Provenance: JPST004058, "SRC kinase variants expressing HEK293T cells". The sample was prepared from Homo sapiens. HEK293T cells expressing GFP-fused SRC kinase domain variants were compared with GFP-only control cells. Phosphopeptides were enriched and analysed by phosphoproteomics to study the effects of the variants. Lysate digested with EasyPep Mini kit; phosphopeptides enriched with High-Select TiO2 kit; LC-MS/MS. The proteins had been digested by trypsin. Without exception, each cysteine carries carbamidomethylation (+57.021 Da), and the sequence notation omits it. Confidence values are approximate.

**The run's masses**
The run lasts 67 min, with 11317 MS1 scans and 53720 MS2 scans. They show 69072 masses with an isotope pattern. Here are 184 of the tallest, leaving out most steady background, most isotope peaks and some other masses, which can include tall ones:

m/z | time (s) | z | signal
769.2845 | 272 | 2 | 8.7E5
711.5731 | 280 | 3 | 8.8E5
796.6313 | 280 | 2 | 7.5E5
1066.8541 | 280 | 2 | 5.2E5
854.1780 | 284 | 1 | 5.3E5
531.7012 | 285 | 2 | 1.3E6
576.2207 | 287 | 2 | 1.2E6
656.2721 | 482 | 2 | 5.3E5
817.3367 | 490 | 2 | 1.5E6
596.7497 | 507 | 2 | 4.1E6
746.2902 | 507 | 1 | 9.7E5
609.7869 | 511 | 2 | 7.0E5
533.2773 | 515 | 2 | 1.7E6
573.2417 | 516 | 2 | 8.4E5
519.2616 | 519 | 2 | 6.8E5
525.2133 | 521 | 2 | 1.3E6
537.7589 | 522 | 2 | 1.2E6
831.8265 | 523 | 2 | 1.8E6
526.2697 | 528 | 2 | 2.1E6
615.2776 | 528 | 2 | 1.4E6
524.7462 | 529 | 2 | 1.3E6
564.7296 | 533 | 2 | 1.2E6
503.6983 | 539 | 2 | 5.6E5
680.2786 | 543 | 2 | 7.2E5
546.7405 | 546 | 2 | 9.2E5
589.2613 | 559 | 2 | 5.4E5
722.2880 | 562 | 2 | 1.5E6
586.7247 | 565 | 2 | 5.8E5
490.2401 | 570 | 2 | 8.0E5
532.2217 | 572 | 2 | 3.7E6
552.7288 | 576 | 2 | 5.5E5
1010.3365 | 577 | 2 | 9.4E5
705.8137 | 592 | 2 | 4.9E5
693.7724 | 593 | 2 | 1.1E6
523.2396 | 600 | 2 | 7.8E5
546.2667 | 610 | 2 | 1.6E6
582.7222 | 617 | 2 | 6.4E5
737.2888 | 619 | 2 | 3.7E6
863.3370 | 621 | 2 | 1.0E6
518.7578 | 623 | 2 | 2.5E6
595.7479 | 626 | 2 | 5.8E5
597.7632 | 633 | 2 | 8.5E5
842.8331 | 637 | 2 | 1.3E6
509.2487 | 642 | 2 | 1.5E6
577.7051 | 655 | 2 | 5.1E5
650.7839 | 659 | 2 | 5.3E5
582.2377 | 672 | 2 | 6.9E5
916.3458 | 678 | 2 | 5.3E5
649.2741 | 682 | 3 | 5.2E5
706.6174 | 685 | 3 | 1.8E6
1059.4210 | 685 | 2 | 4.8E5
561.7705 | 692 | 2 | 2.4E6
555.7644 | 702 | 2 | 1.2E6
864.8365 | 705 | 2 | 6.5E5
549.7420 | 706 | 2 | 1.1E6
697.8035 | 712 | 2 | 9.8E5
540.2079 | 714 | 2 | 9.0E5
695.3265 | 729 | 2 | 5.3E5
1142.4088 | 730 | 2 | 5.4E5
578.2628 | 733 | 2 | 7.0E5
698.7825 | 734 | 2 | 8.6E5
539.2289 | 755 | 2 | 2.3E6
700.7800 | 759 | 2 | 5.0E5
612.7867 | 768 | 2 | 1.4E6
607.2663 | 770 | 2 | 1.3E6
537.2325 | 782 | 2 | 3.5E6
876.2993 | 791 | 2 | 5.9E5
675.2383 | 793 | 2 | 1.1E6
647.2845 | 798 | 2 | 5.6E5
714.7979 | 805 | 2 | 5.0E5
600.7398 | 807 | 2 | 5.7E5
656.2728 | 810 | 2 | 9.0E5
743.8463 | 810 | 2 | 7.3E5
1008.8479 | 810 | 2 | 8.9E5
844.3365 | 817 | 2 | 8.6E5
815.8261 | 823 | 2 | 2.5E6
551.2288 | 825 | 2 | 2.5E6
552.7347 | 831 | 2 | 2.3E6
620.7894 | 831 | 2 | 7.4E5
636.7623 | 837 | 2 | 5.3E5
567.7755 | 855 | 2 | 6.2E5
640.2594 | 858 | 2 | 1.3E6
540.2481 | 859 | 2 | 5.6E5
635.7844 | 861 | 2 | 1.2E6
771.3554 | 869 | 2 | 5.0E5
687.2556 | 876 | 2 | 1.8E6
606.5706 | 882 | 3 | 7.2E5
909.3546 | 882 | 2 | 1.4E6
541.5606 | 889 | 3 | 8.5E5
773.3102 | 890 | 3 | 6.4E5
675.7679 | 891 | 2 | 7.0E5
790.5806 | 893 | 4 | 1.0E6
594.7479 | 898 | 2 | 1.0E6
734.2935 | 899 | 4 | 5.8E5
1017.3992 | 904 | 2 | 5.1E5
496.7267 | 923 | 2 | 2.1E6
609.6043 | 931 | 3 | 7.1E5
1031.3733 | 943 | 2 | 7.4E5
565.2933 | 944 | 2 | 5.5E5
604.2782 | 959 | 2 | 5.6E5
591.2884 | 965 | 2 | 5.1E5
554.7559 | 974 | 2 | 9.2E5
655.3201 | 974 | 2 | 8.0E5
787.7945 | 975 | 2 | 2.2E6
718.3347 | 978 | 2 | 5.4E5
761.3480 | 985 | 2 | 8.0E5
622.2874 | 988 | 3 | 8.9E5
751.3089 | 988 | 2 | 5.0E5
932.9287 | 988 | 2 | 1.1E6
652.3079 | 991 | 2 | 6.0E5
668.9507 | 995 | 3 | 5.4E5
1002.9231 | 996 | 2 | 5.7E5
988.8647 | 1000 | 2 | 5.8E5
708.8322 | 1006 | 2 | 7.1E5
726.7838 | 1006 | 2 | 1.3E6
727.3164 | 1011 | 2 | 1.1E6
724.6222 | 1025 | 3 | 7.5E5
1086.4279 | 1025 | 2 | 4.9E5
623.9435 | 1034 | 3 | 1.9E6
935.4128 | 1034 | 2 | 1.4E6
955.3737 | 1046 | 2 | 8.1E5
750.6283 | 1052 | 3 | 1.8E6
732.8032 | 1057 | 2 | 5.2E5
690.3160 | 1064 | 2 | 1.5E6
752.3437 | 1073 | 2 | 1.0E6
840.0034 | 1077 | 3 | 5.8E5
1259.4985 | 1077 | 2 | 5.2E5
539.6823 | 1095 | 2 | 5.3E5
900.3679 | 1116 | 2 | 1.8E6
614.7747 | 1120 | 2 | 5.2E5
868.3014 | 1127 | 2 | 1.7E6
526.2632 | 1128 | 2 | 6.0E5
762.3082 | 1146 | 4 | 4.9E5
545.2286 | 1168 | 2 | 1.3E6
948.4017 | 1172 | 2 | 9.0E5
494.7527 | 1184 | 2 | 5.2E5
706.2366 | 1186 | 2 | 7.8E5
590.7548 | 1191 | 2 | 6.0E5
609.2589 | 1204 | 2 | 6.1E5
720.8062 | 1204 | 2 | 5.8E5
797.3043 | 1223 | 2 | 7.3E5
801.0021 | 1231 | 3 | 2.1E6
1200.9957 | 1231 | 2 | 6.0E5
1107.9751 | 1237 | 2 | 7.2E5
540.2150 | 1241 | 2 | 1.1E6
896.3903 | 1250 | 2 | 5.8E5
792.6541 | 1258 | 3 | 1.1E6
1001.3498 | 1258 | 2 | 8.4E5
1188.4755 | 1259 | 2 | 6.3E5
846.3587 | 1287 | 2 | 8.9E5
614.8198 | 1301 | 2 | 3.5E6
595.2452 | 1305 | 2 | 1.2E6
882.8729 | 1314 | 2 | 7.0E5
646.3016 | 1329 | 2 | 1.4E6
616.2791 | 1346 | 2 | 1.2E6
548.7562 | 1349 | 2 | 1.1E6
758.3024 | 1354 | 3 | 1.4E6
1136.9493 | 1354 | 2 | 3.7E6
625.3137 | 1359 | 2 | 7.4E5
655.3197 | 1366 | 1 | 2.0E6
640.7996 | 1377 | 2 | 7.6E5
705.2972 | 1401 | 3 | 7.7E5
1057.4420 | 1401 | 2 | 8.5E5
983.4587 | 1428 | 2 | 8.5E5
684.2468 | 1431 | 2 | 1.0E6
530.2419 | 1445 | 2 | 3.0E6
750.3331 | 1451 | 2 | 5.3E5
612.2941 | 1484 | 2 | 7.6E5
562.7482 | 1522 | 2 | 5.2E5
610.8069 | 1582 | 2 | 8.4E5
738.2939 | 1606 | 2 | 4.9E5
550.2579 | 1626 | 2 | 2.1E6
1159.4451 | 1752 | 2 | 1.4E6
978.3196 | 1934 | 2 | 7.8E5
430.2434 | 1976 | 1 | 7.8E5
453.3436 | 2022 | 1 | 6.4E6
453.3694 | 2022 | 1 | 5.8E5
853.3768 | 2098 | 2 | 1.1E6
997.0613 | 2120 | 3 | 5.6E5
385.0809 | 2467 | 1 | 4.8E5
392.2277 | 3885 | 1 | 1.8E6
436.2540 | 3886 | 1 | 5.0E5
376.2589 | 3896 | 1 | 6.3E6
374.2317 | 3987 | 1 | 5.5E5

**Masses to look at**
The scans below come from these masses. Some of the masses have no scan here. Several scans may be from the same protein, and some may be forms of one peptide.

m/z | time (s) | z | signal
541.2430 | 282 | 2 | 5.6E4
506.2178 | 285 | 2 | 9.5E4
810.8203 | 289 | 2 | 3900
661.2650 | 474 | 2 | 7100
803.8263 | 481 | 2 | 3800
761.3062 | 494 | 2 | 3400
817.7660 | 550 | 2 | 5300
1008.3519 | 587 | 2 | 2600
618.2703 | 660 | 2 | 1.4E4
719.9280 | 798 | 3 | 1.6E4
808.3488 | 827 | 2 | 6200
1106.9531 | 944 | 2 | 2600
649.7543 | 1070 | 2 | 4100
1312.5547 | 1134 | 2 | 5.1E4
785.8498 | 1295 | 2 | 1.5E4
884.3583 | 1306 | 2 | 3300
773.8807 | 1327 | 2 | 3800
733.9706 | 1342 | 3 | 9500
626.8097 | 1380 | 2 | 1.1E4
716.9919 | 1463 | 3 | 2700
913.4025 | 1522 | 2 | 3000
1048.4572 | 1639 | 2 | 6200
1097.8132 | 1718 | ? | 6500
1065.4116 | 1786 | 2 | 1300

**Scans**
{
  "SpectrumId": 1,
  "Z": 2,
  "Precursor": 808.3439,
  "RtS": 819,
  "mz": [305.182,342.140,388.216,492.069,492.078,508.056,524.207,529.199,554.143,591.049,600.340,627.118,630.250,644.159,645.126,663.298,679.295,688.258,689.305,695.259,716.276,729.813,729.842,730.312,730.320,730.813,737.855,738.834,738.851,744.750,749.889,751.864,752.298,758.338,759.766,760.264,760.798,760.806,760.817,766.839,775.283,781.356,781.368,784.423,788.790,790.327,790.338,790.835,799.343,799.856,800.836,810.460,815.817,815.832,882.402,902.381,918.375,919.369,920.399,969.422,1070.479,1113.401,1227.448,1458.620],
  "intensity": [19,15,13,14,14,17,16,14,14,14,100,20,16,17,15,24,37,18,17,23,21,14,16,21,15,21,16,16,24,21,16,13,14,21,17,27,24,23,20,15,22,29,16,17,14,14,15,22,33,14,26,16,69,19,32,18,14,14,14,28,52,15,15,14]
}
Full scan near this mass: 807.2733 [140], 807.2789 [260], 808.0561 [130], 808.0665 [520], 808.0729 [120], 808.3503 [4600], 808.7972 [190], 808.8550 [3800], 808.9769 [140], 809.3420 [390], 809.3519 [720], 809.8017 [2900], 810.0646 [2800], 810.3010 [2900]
Ion assignments: y3 at 305.182 | y4-H2O at 388.216 | b6-NH3 at 529.199 | y6 at 600.340 | b8-H2O at 716.276 | y7 at 781.356 | y8-H3PO4 at 784.423 | prec-H2O²⁺ at 799.343 | y8 at 882.402 | b10-H3PO4 at 918.375 | y9 at 969.422 | y10 at 1070.479 | b11 at 1113.401
Top hit: SATDGNTSTT[+79.9663]PPTSAK (confidence 80%); or SATDGNTST[+79.9663]TPPTSAK (confidence 10%)
Positional isomers that this scan does not fully resolve.
From: Cullin-4B (CUL4B, Q13620)

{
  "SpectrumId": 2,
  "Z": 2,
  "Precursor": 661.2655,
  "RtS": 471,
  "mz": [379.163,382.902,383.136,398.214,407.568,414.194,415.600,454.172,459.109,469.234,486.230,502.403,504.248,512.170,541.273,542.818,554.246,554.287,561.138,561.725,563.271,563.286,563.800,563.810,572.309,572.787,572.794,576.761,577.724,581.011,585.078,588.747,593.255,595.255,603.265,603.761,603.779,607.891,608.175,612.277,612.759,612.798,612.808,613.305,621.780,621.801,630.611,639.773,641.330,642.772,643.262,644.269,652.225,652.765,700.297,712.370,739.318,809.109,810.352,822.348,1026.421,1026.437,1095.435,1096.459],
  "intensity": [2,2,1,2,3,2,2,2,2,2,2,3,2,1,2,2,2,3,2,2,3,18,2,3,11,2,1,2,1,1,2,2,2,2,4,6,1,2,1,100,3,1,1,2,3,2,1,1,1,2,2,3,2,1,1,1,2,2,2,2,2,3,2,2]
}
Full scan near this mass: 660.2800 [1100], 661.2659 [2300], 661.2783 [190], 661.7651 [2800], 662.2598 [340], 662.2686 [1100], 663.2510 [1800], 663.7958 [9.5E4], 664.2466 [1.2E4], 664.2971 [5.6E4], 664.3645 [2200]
Ion assignments: b3 at 383.136 | b4-H3PO4 at 414.194 | b4 at 512.170 | y5 at 572.309 | prec-H3PO4²⁺ at 612.277 | y6-H3PO4 at 641.330 | b6-H3PO4 at 652.225 | y7-H3PO4 at 712.370 | y6 at 739.318 | y7 at 810.352 | y9 at 1026.421 | y10-H3PO4 at 1095.435
Top hit: KS[+79.9663]SEAS[+79.9663]PTAQR (confidence 90%); or KSS[+79.9663]EAS[+79.9663]PTAQR (confidence 10%)
Positional isomers that this scan does not fully resolve.
From: BRCA1-associated protein (BRAP, Q7Z569)

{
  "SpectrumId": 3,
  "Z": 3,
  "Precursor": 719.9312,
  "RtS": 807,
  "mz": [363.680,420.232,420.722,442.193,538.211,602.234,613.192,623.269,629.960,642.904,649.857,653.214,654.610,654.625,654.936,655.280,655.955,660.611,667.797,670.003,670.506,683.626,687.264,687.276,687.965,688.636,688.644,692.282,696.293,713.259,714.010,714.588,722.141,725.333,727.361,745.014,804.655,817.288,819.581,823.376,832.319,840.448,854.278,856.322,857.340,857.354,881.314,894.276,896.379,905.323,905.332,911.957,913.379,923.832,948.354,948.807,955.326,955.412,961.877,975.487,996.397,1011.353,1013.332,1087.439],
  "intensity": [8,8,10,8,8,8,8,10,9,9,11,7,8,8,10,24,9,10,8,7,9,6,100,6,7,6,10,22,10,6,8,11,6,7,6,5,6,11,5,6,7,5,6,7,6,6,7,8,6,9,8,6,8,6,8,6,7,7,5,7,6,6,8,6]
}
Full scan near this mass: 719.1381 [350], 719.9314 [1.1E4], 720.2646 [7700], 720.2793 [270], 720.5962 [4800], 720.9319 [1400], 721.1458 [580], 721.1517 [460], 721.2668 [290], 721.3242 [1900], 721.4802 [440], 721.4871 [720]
Ion assignments: prec-H3PO4³⁺ at 687.264 | b13-H3PO4²⁺ at 692.282 | y16-H3PO4²⁺ at 905.323 | b16-H2O²⁺ at 948.807 | b9 at 955.412 | y17-H3PO4²⁺ at 961.877
Top hit: HIVSNDSSDS[+79.9663]DDES[+79.9663]HEPK (confidence 40%)
From: Cytosolic phospholipase A2 (PLA2G4A, P47712), if the peptide is right

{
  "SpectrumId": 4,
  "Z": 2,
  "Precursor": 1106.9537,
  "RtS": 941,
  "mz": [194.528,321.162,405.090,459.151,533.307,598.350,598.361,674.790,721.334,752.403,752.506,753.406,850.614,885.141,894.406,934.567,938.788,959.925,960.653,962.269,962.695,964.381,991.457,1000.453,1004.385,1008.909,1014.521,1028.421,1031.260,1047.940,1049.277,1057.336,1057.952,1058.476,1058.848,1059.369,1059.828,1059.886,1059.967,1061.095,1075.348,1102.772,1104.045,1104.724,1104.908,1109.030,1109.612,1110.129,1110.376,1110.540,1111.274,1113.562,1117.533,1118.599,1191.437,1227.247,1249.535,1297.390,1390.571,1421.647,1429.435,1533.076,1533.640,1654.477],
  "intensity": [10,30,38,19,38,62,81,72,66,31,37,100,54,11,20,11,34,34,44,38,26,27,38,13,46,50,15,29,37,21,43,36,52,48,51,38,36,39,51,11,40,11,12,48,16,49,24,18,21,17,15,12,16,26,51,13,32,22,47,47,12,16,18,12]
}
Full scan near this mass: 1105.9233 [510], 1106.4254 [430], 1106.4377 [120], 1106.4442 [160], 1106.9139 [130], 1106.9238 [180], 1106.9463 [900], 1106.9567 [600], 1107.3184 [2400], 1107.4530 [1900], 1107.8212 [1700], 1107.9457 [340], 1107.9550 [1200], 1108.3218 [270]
Ion assignments: y5 at 598.350 | y7 at 894.406 | b8 at 964.381 | y8 at 991.457 | prec-H3PO4²⁺ at 1057.952 | y10 at 1249.535
Top hit: T[+79.9663]PSPKEEDEEPES[+79.9663]PPEKK (confidence 55%)
From: Nuclear ubiquitous casein and cyclin-dependent kinase substrate 1 (NUCKS1, Q9H1E3), if the peptide is right

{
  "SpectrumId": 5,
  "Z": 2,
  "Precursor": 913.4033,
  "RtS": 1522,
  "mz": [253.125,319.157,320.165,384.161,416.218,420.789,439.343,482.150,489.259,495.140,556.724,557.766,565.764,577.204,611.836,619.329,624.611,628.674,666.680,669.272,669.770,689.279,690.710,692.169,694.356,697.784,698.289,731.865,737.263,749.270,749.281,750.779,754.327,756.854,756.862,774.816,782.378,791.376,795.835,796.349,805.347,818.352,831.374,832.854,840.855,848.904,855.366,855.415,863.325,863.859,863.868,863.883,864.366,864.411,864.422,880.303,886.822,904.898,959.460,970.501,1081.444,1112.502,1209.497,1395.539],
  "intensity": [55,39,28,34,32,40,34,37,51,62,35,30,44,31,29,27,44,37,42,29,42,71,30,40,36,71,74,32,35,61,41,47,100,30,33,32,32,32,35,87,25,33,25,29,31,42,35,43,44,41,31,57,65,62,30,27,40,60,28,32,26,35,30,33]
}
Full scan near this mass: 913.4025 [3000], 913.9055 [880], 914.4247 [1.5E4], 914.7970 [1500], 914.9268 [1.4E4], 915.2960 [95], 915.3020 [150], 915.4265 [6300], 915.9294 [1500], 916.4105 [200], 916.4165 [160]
Ion assignments: nothing assigned
Top hit: no confident match

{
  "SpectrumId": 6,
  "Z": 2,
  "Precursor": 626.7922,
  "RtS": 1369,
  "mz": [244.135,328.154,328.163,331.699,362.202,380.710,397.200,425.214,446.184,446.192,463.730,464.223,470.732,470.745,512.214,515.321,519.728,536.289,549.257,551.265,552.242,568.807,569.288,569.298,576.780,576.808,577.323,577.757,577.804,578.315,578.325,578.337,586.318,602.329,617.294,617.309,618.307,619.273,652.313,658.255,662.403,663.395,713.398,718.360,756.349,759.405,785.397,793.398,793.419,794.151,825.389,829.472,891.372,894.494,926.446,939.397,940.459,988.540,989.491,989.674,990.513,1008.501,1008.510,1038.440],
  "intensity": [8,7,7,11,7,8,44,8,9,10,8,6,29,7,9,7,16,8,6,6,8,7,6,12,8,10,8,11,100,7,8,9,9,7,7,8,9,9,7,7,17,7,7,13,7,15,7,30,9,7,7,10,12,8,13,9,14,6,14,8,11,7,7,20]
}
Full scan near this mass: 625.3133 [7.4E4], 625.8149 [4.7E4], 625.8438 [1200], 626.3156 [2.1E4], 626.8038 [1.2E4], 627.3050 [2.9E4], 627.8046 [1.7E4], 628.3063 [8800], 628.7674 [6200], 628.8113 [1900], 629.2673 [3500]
Ion assignments: b3 at 362.202 | y8-H3PO4²⁺ at 397.200 | y8²⁺ at 446.192 | y9-H3PO4²⁺ at 470.732 | y9²⁺ at 519.728 | prec-H3PO4²⁺ at 577.804 | b5-H2O at 578.315 | y8-H3PO4 at 793.398 | y8 at 891.372 | y9-H3PO4 at 940.459 | b10-H3PO4 at 1008.501 | y9 at 1038.440
Top hit: TIFPHT[+79.9663]AGSNK (confidence 55%); or TIFPHTAGS[+79.9663]NK (confidence 35%)
Positional isomers that this scan does not fully resolve.
From: BAR/IMD domain-containing adapter protein 2-like 1 (BAIAP2L1, Q9UHR4)

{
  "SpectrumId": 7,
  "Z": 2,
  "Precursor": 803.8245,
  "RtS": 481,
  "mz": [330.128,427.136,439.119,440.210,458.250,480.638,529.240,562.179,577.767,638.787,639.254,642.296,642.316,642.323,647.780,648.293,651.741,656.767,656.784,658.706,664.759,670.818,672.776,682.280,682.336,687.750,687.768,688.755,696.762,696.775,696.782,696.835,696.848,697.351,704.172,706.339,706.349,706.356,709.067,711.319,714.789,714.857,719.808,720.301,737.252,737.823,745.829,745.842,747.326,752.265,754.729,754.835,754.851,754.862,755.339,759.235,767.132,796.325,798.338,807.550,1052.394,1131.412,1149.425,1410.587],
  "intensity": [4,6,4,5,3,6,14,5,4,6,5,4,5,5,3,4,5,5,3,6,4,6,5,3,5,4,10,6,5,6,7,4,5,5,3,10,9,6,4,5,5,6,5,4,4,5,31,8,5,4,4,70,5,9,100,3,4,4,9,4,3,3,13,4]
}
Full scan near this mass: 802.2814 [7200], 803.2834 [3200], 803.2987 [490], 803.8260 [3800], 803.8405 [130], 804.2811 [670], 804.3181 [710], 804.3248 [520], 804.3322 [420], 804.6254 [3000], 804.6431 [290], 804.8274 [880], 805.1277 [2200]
Ion assignments: b3 at 330.128 | b4-H2O at 440.210 | y4 at 529.240 | y11²⁺ at 639.254 | b6 at 642.316 | y12-H3PO4²⁺ at 647.780 | y12-H2O²⁺ at 687.768 | y12²⁺ at 696.775 | b7-H3PO4 at 711.319 | prec-H3PO4²⁺ at 754.835 | prec-H3PO4²⁺ 13C at 755.339 | y7 at 798.338 | y10-H2O at 1131.412 | y10 at 1149.425
Top hit: VDDKPSS[+79.9663]PGDS[+79.9663]SKK (confidence 45%); or VDDKPSS[+79.9663]PGDSS[+79.9663]KK (confidence 40%)
Positional isomers that this scan does not fully resolve.
From: Chromobox protein homolog 8 (CBX8, Q9HC52)

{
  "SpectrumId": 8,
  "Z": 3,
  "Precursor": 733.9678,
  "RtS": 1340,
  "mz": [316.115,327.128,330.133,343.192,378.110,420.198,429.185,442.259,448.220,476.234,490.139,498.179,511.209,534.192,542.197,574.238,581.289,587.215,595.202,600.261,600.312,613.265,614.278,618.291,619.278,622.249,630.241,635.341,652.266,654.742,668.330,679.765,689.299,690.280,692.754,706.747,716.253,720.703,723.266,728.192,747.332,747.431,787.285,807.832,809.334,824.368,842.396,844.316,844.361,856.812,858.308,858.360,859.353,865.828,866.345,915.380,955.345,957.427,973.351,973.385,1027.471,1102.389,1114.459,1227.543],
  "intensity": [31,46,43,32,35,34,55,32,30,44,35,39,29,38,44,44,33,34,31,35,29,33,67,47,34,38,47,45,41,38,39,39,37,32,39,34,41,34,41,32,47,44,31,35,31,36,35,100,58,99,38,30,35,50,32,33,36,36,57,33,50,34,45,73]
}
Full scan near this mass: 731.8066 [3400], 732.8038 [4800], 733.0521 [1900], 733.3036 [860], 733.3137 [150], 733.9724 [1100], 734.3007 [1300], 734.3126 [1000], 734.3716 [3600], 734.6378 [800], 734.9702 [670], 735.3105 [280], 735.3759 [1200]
Ion assignments: int(EEG) at 316.115 | b6-NH3 at 581.289 | y11²⁺ at 587.215 | y7-H3PO4 at 689.299 | y6 at 716.253 | y7 at 787.285 | b8-NH3 at 824.368 | y8 at 844.316 | y16-H2O²⁺ at 856.812 | y16²⁺ at 865.828 | y9-H2O at 955.345 | y9 at 973.351 | b10 at 1027.471 | y10 at 1102.389 | b12 at 1227.543
Top hit: GLAEVQQDGEAEEGATS[+79.9663]DGEK (confidence 70%); or GLAEVQQDGEAEEGAT[+79.9663]SDGEK (confidence 20%)
Positional isomers that this scan does not fully resolve.
From: A-kinase anchor protein 12 (AKAP12, Q02952)

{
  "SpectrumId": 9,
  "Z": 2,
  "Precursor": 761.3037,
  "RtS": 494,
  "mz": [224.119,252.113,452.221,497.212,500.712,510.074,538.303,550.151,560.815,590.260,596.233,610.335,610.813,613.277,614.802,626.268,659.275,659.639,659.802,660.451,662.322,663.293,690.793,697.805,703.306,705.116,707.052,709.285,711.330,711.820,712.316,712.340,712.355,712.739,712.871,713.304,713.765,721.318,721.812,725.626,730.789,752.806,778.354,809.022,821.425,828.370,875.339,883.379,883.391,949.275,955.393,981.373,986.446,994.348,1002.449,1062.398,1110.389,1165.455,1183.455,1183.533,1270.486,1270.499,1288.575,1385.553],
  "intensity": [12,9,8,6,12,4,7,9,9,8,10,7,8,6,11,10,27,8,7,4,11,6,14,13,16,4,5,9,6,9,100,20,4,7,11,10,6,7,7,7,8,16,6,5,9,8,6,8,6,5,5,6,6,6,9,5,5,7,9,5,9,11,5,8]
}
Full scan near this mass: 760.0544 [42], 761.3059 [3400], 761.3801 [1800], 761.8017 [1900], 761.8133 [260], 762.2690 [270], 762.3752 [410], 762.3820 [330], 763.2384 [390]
Ion assignments: b2 at 252.113 | y4 at 452.221 | prec-H3PO4²⁺ at 712.316 | y9-H3PO4 at 883.391 | y9 at 981.373 | b11-NH3 at 1110.389 | y11-H2O at 1165.455 | y11 at 1183.455 | y12 at 1270.499
Top hit: HNSTTSSTSS[+79.9663]GGYR (confidence 20%); or HNSTTSSTS[+79.9663]SGGYR (confidence 15%); or HNSTTS[+79.9663]STSSGGYR (confidence 15%); or HNSTTSS[+79.9663]TSSGGYR (confidence 10%)
Positional isomers that this scan does not fully resolve.
From: Abl interactor 1 (ABI1, Q8IZP0), if the peptide is right

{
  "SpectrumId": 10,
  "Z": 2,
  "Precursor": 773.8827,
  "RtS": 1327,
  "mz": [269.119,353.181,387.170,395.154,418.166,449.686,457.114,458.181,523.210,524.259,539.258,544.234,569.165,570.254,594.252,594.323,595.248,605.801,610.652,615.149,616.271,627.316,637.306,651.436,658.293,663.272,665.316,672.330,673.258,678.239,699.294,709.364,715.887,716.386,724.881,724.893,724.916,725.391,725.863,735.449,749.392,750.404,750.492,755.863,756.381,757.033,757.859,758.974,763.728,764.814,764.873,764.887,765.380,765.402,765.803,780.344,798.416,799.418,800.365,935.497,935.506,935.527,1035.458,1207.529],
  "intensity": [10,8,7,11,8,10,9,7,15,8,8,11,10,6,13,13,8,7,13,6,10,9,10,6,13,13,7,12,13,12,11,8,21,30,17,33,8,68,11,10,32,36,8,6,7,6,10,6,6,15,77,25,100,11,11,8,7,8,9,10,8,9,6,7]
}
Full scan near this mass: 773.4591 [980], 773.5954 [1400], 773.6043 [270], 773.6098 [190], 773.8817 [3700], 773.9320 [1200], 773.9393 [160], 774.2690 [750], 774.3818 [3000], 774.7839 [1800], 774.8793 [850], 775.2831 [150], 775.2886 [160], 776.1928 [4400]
Ion assignments: b4-H2O at 395.154 | b5-H2O at 523.210 | y4 at 539.258 | int(PGEQAS) at 570.254 | b6-H2O at 594.252 | b7 at 699.294 | y13²⁺ at 709.364 | prec-H3PO4²⁺ at 724.893 | y6 at 749.392 | y7-H3PO4 at 750.492 | prec-H2O²⁺ at 764.873 | prec-H2O²⁺ 13C at 765.380 | y8 at 935.497
Top hit: EPGEQASVPLS[+79.9663]PKK (confidence 90%)
From: Huntingtin (HTT, P42858)

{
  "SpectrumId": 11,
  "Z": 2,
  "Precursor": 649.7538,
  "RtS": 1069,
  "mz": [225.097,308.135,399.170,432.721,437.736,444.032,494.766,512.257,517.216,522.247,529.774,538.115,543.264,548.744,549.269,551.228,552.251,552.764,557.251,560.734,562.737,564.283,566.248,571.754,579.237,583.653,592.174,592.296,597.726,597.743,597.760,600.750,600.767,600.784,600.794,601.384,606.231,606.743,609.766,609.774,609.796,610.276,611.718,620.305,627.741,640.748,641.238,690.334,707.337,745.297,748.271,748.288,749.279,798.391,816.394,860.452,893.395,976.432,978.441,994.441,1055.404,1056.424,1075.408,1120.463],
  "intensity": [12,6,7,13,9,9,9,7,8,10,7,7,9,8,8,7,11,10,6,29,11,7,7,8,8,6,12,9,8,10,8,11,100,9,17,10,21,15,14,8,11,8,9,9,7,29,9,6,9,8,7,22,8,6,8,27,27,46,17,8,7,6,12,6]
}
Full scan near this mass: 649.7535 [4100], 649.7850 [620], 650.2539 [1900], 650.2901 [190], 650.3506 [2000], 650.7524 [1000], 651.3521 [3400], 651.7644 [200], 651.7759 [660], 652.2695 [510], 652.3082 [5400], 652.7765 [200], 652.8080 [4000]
Ion assignments: b2 at 225.097 | b3-H3PO4 at 308.135 | y4 at 551.228 | y9-H3PO4²⁺ at 557.251 | b9²⁺ at 560.734 | b5 at 592.174 | y9-NH3²⁺ at 597.726 | prec-H3PO4²⁺ at 600.767 | y9²⁺ at 606.231 | prec-H2O²⁺ at 640.748 | prec-NH3²⁺ at 641.238 | y5 at 707.337 | b6 at 748.271 | y7 at 893.395 | y8-H3PO4 at 976.432 | b9 at 1120.463
Top hit: SHT[+79.9663]GERPFQC (confidence 90%); or S[+79.9663]HTGERPFQC (confidence 10%)
Positional isomers that this scan does not fully resolve.
From: Transcriptional repressor CTCF (CTCF, P49711) (or a close relative)

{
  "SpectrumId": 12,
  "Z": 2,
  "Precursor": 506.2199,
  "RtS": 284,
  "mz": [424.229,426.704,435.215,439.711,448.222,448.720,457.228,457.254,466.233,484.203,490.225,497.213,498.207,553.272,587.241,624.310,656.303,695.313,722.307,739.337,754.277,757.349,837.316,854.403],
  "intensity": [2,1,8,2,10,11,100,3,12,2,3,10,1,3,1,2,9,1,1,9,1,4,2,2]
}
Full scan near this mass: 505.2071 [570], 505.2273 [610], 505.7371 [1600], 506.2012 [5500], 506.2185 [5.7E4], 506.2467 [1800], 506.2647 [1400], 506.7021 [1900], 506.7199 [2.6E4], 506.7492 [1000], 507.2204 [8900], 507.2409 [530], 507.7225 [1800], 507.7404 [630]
Ion assignments: b4-H3PO4 at 424.229 | prec-H3PO4²⁺ at 457.228 | y4 at 490.225 | prec-H2O²⁺ at 497.213 | b5-H3PO4 at 553.272 | b6-H3PO4 at 624.310 | y6-H3PO4 at 656.303 | b7-H3PO4 at 739.337 | y6 at 754.277 | y7-H3PO4 at 757.349 | b7 at 837.316
Top hit: RTPS[+79.9663]EADR (confidence 95%)
From: Protein numb homolog (NUMB, P49757)

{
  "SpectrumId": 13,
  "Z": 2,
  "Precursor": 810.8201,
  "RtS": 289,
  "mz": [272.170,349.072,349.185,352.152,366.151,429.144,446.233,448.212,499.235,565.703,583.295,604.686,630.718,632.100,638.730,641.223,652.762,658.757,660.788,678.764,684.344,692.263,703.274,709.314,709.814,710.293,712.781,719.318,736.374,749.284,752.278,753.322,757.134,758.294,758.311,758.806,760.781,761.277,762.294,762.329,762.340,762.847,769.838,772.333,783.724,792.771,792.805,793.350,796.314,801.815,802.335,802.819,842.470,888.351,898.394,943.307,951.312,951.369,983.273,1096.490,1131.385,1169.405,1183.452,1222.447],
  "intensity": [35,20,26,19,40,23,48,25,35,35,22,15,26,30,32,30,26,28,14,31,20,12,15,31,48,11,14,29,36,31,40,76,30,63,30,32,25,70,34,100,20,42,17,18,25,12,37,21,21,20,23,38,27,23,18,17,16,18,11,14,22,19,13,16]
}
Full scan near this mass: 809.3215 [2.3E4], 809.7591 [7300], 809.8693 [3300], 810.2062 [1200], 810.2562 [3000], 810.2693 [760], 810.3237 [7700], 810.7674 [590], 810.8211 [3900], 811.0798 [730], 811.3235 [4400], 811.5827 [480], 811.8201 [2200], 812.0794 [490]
Ion assignments: y3 at 349.185 | b3 at 352.152 | y4 at 446.233 | y5 at 583.295 | y14²⁺ at 678.764 | b9-H2O at 796.314 | prec-H2O²⁺ at 801.815 | y9 at 951.369
Top hit: TYSSSGSSGGS[+79.9663]HPSSR (confidence 60%); or TYSSSGSS[+79.9663]GGSHPSSR (confidence 25%)
Positional isomers that this scan does not fully resolve.
From: Abl interactor 2 (ABI2, Q9NYB9)

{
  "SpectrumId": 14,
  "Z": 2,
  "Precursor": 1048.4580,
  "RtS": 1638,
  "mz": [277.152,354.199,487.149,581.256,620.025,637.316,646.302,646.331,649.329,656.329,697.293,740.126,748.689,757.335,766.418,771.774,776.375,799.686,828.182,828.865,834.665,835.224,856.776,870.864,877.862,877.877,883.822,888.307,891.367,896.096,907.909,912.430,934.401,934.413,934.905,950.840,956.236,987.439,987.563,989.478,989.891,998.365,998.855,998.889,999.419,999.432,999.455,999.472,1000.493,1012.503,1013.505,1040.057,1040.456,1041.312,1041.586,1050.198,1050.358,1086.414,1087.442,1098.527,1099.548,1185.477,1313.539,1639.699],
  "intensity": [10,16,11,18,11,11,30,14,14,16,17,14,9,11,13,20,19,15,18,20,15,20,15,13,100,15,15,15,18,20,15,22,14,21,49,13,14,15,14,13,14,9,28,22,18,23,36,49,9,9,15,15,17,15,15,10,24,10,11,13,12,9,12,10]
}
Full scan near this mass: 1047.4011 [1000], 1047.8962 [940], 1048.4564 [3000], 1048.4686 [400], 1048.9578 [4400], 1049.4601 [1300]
Ion assignments: b6-H2O at 637.316 | y6 at 646.302 | y7-NH3 at 757.335 | y16-H3PO4²⁺ at 828.865 | y16²⁺ at 877.862 | b8 at 912.430 | y17²⁺ at 934.401 | y10-H3PO4 at 987.439 | prec-H3PO4²⁺ at 999.472 | b10 at 1098.527
Top hit: VELPSEEQVSGS[+79.9663]QGPSEEK (confidence 55%); or VELPSEEQVS[+79.9663]GSQGPSEEK (confidence 30%)
Positional isomers that this scan does not fully resolve.
From: A-kinase anchor protein 12 (AKAP12, Q02952)

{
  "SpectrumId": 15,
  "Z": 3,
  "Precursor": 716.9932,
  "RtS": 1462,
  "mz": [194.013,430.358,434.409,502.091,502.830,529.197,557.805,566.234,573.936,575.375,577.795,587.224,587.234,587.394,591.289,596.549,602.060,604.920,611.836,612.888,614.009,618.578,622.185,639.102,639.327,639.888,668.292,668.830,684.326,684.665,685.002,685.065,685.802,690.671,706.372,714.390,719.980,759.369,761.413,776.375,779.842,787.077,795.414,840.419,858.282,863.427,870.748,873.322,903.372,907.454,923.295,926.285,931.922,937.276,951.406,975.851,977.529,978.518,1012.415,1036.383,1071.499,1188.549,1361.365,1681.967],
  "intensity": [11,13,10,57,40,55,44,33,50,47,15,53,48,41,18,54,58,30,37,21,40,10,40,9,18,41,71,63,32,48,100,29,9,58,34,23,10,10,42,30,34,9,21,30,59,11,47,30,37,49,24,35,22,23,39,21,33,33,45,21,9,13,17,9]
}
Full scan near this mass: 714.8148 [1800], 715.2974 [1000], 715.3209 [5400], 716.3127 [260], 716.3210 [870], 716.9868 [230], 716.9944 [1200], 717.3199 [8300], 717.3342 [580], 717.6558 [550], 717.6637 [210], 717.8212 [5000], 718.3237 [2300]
Ion assignments: y9²⁺ at 587.224 | y5 at 591.289 | prec-H3PO4³⁺ at 684.326 | prec-H3PO4³⁺ 13C at 684.665 | prec-H3PO4³⁺ 13C2 at 685.002 | b8-NH3 at 759.369 | b14²⁺ at 779.842 | b9 at 863.427 | b17²⁺ at 951.406 | y8 at 1036.383
Top hit: SPPRPSPGSLHY[+79.9663]SDEDVTK (confidence 90%)
From: Protein sidekick-2 (SDK2, Q58EX2)

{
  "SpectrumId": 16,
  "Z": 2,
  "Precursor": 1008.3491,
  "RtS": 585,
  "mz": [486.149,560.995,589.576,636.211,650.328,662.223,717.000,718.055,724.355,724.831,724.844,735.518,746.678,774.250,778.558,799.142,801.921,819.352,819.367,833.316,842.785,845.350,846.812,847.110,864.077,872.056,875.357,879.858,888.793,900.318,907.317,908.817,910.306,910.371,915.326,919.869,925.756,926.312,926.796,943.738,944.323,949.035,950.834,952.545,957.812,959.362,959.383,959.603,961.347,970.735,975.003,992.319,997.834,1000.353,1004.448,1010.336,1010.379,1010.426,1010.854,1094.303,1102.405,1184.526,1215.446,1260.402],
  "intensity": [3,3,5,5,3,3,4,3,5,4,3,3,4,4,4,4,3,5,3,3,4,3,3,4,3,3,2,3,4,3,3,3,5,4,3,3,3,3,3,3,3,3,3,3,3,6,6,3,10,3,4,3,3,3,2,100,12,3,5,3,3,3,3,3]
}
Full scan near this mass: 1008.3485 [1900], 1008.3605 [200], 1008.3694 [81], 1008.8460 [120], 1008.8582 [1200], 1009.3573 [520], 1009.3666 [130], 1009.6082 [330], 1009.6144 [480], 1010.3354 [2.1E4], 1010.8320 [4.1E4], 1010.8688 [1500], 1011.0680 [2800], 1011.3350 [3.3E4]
Ion assignments: nothing assigned
Top hit: unknown

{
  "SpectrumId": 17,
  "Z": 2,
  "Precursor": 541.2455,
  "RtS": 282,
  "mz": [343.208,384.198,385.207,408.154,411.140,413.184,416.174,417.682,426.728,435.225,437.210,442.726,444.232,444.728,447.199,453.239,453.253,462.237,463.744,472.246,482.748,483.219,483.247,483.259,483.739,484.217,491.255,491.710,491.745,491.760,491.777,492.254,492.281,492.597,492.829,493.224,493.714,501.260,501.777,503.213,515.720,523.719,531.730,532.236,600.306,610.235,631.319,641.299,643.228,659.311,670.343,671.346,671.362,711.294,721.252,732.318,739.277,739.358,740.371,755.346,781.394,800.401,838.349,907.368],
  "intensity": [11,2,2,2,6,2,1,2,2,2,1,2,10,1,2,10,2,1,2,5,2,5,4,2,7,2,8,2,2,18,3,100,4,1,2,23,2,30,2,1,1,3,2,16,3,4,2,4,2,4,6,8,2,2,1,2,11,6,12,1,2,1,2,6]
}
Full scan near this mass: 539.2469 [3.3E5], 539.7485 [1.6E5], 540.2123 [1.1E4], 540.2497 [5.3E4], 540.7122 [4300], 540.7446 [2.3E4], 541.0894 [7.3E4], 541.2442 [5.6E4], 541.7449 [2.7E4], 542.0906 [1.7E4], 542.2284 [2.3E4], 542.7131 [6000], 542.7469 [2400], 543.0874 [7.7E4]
Ion assignments: y3 at 343.208 | b4-H3PO4 at 384.198 | b3 at 411.140 | y4 at 472.246 | prec-H3PO4²⁺ at 492.254 | prec-H2O²⁺ at 532.236 | y5 at 600.306 | b5 at 610.235 | b6-H3PO4 at 641.299 | y6 at 671.346 | b6-H2O at 721.252 | b6 at 739.277 | y7-H3PO4 at 740.371 | y7 at 838.349 | b8 at 907.368
Top hit: SRS[+79.9663]AQEPAR (confidence 95%)
From: DnaJ homolog subfamily B member 1 (DNAJB1, P25685)

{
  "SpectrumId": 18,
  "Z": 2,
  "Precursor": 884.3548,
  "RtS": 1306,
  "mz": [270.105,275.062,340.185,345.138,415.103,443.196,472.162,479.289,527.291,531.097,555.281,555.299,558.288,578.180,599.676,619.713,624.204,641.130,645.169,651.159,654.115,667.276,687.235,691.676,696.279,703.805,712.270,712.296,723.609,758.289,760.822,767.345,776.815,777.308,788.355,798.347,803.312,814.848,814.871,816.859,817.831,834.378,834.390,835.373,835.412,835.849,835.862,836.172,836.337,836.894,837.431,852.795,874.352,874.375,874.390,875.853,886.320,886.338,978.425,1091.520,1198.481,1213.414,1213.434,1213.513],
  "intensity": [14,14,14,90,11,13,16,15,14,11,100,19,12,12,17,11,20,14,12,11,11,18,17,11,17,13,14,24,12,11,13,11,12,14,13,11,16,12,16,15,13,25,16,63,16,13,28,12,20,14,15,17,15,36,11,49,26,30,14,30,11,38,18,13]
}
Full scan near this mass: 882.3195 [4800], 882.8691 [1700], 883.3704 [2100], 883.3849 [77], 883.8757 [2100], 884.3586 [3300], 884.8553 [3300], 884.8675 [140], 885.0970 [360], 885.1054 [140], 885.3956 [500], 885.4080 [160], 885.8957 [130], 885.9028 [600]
Ion assignments: int(EPI) at 340.185 | b3 at 345.138 | y4 at 531.097 | b5 at 555.281 | y12²⁺ at 712.296 | b7 at 767.345 | y13²⁺ at 776.815 | y7-H3PO4 at 788.355 | b14²⁺ at 817.831 | prec-H3PO4²⁺ at 835.373 | prec-NH3²⁺ at 875.853 | y7 at 886.320 | y10 at 1213.434
Top hit: SQEPIPDDQKVS[+79.9663]DDD (confidence 98%)
From: Protein LYRIC (MTDH, Q86UE4)

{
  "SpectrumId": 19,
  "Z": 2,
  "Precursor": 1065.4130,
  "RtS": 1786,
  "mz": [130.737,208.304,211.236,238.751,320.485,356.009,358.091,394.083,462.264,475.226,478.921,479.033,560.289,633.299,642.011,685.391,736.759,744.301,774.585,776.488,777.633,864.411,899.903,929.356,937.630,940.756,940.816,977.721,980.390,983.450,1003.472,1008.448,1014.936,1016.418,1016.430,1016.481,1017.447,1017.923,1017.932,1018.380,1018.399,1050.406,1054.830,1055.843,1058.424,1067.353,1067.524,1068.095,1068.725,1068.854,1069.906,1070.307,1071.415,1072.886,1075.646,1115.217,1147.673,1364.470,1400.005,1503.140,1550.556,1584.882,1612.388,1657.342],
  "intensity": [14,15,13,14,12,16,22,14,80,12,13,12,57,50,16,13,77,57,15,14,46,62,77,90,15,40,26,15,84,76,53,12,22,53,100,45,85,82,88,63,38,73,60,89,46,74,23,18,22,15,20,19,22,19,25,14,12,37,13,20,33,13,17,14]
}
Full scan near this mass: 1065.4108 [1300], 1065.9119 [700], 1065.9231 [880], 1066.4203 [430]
Ion assignments: y4 at 462.264 | b5 at 633.299 | y6 at 744.301 | b16-H3PO4²⁺ at 929.356 | b8 at 1003.472 | prec-H3PO4²⁺ at 1016.430
Top hit: YSEPRPWSS[+79.9663]TDS[+79.9663]DSSLR (confidence 45%); or YSEPRPWSST[+79.9663]DS[+79.9663]DSSLR (confidence 25%); or YSEPRPWS[+79.9663]STDS[+79.9663]DSSLR (confidence 10%)
Positional isomers that this scan does not fully resolve.
From: R3H domain-containing protein 1 (R3HDM1, Q15032), if the peptide is right

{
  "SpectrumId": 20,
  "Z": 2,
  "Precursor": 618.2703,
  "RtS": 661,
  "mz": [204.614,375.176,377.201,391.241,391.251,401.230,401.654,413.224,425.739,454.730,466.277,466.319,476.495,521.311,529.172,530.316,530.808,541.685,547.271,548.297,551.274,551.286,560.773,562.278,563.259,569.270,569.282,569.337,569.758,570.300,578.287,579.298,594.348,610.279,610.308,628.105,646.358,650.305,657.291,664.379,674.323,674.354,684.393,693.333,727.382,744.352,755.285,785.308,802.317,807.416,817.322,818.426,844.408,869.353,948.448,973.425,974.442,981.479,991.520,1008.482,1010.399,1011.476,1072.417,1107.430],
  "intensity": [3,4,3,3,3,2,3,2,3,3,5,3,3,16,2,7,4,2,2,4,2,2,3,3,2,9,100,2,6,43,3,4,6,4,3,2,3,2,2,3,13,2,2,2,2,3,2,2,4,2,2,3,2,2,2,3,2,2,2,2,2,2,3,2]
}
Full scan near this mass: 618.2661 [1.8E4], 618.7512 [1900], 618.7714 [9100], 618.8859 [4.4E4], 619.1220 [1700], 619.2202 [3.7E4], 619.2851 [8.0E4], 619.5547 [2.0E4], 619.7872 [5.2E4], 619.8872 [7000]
Ion assignments: y3 at 377.201 | b6²⁺ at 401.654 | y5 at 563.259 | prec-H3PO4²⁺ at 569.282 | y6 at 650.305 | b6 at 802.317 | b9-NH3 at 1072.417
Top hit: RY[+79.9663]VSSEGTEK (confidence 65%); or RYVS[+79.9663]SEGTEK (confidence 20%)
Positional isomers that this scan does not fully resolve.
From: Ankyrin-2 (ANK2, Q01484)

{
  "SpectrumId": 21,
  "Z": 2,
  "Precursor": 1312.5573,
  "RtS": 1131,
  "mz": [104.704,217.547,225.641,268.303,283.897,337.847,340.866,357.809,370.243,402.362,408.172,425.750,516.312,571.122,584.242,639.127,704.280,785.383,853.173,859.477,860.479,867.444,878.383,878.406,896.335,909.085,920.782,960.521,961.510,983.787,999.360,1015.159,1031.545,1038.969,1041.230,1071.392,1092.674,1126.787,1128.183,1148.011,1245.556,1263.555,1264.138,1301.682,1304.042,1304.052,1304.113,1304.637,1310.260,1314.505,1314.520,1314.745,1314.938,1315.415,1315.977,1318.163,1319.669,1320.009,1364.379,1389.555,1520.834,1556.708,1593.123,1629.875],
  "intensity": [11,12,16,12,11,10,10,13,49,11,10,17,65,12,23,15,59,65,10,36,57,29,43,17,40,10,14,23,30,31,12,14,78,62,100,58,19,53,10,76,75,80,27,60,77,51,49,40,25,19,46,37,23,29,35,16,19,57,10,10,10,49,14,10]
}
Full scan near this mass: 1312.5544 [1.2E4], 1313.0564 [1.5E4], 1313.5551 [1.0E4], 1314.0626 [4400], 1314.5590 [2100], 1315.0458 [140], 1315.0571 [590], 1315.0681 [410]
Ion assignments: y4 at 516.312 | y7 at 859.477 | b9 at 896.335 | y8 at 960.521 | y9 at 1031.545 | y20²⁺ at 1038.969 | prec-H3PO4²⁺ at 1263.555 | prec-NH3²⁺ at 1304.042
Top hit: MAEESSSSSSSSS[+79.9663]PTAATSQQQQLK (confidence 45%); or MAEESSSSSSSS[+79.9663]SPTAATSQQQQLK (confidence 15%); or MAEESSSSSSS[+79.9663]SSPTAATSQQQQLK (confidence 10%); or MAEESSSSSS[+79.9663]SSSPTAATSQQQQLK (confidence 5%)
Positional isomers that this scan does not fully resolve.
From: Cullin-4B (CUL4B, Q13620), if the peptide is right

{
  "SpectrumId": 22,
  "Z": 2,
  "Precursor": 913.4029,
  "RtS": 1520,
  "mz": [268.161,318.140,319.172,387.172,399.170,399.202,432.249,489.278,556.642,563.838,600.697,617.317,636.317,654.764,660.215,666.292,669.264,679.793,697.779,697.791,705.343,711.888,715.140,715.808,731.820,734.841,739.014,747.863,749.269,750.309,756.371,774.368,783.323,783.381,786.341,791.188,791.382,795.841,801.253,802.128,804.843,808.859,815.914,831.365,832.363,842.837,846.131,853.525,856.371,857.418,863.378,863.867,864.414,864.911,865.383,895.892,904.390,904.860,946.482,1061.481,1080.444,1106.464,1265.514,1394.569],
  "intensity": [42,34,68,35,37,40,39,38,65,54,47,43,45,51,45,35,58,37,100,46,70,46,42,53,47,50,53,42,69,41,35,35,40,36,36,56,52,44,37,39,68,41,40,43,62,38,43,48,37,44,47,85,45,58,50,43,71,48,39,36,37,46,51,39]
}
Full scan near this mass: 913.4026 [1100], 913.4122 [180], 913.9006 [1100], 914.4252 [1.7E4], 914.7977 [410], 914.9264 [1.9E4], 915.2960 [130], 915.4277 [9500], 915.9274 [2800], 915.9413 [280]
Ion assignments: y4 at 432.249 | y6 at 617.317 | b11²⁺ at 669.264 | b12²⁺ at 697.779 | b13-H3PO4²⁺ at 705.343 | b15-H3PO4²⁺ at 791.382 | b14-H2O²⁺ at 795.841 | b14²⁺ at 804.843 | b15-H2O²⁺ at 831.365 | prec-H3PO4²⁺ at 864.414 | prec-H3PO4²⁺ 13C at 864.911 | prec-H2O²⁺ at 904.390 | b9 at 1080.444 | b12 at 1394.569
Top hit: RVLS[+79.9663]GQDDEEQGLTAQ (confidence 35%)
From: Vesicle transport protein SFT2A (SFT2D1, Q8WV19), if the peptide is right

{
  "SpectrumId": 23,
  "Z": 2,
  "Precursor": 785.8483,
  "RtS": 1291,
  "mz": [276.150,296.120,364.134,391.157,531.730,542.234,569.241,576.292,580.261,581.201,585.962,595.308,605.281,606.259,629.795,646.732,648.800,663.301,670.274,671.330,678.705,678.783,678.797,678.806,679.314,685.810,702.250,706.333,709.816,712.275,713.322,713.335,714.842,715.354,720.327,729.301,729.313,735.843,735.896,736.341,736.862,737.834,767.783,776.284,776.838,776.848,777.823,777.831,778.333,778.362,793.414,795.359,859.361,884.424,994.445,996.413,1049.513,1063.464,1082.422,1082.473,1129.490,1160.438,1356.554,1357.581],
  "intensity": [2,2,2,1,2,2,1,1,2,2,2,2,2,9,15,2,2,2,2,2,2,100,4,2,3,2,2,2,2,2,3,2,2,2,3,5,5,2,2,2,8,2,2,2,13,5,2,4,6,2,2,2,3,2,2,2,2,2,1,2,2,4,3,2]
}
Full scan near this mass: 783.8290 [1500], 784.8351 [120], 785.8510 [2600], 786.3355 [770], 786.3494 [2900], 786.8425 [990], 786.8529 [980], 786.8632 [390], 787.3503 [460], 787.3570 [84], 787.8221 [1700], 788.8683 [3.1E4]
Ion assignments: y2 at 276.150 | y10-H3PO4²⁺ at 531.730 | y12-H3PO4²⁺ at 629.795 | y12-NH3²⁺ at 670.274 | y12²⁺ at 678.783 | y13²⁺ at 729.301 | prec-H3PO4²⁺ at 736.862 | prec-H2O²⁺ at 776.838 | b8-H3PO4 at 793.414 | y10 at 1160.438 | y12 at 1356.554
Top hit: LTPVS[+79.9663]PESSSTEEK (confidence 55%); or LTPVSPES[+79.9663]SSTEEK (confidence 10%); or LTPVSPESSS[+79.9663]TEEK (confidence 10%); or LTPVSPESS[+79.9663]STEEK (confidence 10%)
Positional isomers that this scan does not fully resolve.
From: Sequestosome-1 (SQSTM1, Q13501)

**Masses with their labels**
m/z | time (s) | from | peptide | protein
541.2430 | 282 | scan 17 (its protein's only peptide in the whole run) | SRS[+79.9663]AQEPAR | DNAJB1 (rests on one peptide)
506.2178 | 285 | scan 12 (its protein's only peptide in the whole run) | RTPS[+79.9663]EADR | NUMB (rests on one peptide)
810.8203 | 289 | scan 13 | TYSSSGSSGGS[+79.9663]HPSSR (site uncertain) | ABI2
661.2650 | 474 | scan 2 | KS[+79.9663]SEAS[+79.9663]PTAQR (site uncertain) | BRAP
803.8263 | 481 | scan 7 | VDDKPSS[+79.9663]PGDS[+79.9663]SKK (site uncertain) | CBX8
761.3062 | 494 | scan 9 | HNSTTSSTSS[+79.9663]GGYR (only a guess) | ABI1, if the peptide is right
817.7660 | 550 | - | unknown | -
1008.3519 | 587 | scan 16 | unknown | -
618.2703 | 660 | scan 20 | RY[+79.9663]VSSEGTEK (site uncertain) | ANK2
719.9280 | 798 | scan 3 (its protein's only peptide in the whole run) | HIVSNDSSDS[+79.9663]DDES[+79.9663]HEPK (only a guess) | PLA2G4A, if the peptide is right (rests on one peptide)
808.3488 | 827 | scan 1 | SATDGNTSTT[+79.9663]PPTSAK (site uncertain) | CUL4B
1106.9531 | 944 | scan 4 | T[+79.9663]PSPKEEDEEPES[+79.9663]PPEKK (uncertain) | NUCKS1, if the peptide is right
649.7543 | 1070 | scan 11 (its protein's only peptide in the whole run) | SHT[+79.9663]GERPFQC (site uncertain) | CTCF (or a close relative) (rests on one peptide)
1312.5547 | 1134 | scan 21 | MAEESSSSSSSSS[+79.9663]PTAATSQQQQLK (only a guess) | CUL4B, if the peptide is right
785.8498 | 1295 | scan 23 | LTPVS[+79.9663]PESSSTEEK (site uncertain) | SQSTM1
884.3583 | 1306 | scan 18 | SQEPIPDDQKVS[+79.9663]DDD | MTDH
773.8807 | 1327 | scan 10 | EPGEQASVPLS[+79.9663]PKK | HTT
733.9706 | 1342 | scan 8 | GLAEVQQDGEAEEGATS[+79.9663]DGEK (site uncertain) | AKAP12
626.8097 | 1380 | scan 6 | TIFPHT[+79.9663]AGSNK (site uncertain) | BAIAP2L1
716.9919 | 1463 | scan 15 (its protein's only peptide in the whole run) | SPPRPSPGSLHY[+79.9663]SDEDVTK | SDK2 (rests on one peptide)
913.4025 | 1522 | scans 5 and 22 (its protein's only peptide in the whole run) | RVLS[+79.9663]GQDDEEQGLTAQ (only a guess) | SFT2D1, if the peptide is right (rests on one peptide)
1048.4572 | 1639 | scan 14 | VELPSEEQVSGS[+79.9663]QGPSEEK (site uncertain) | AKAP12
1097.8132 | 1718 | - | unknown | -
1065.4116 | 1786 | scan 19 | YSEPRPWSS[+79.9663]TDS[+79.9663]DSSLR (only a guess) | R3HDM1, if the peptide is right

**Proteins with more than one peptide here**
- Scans 8 and 14: 2 peptides of A-kinase anchor protein 12 (AKAP12, Q02952). These scans cover residues 377-395 and 582-602 of its 1782 residues.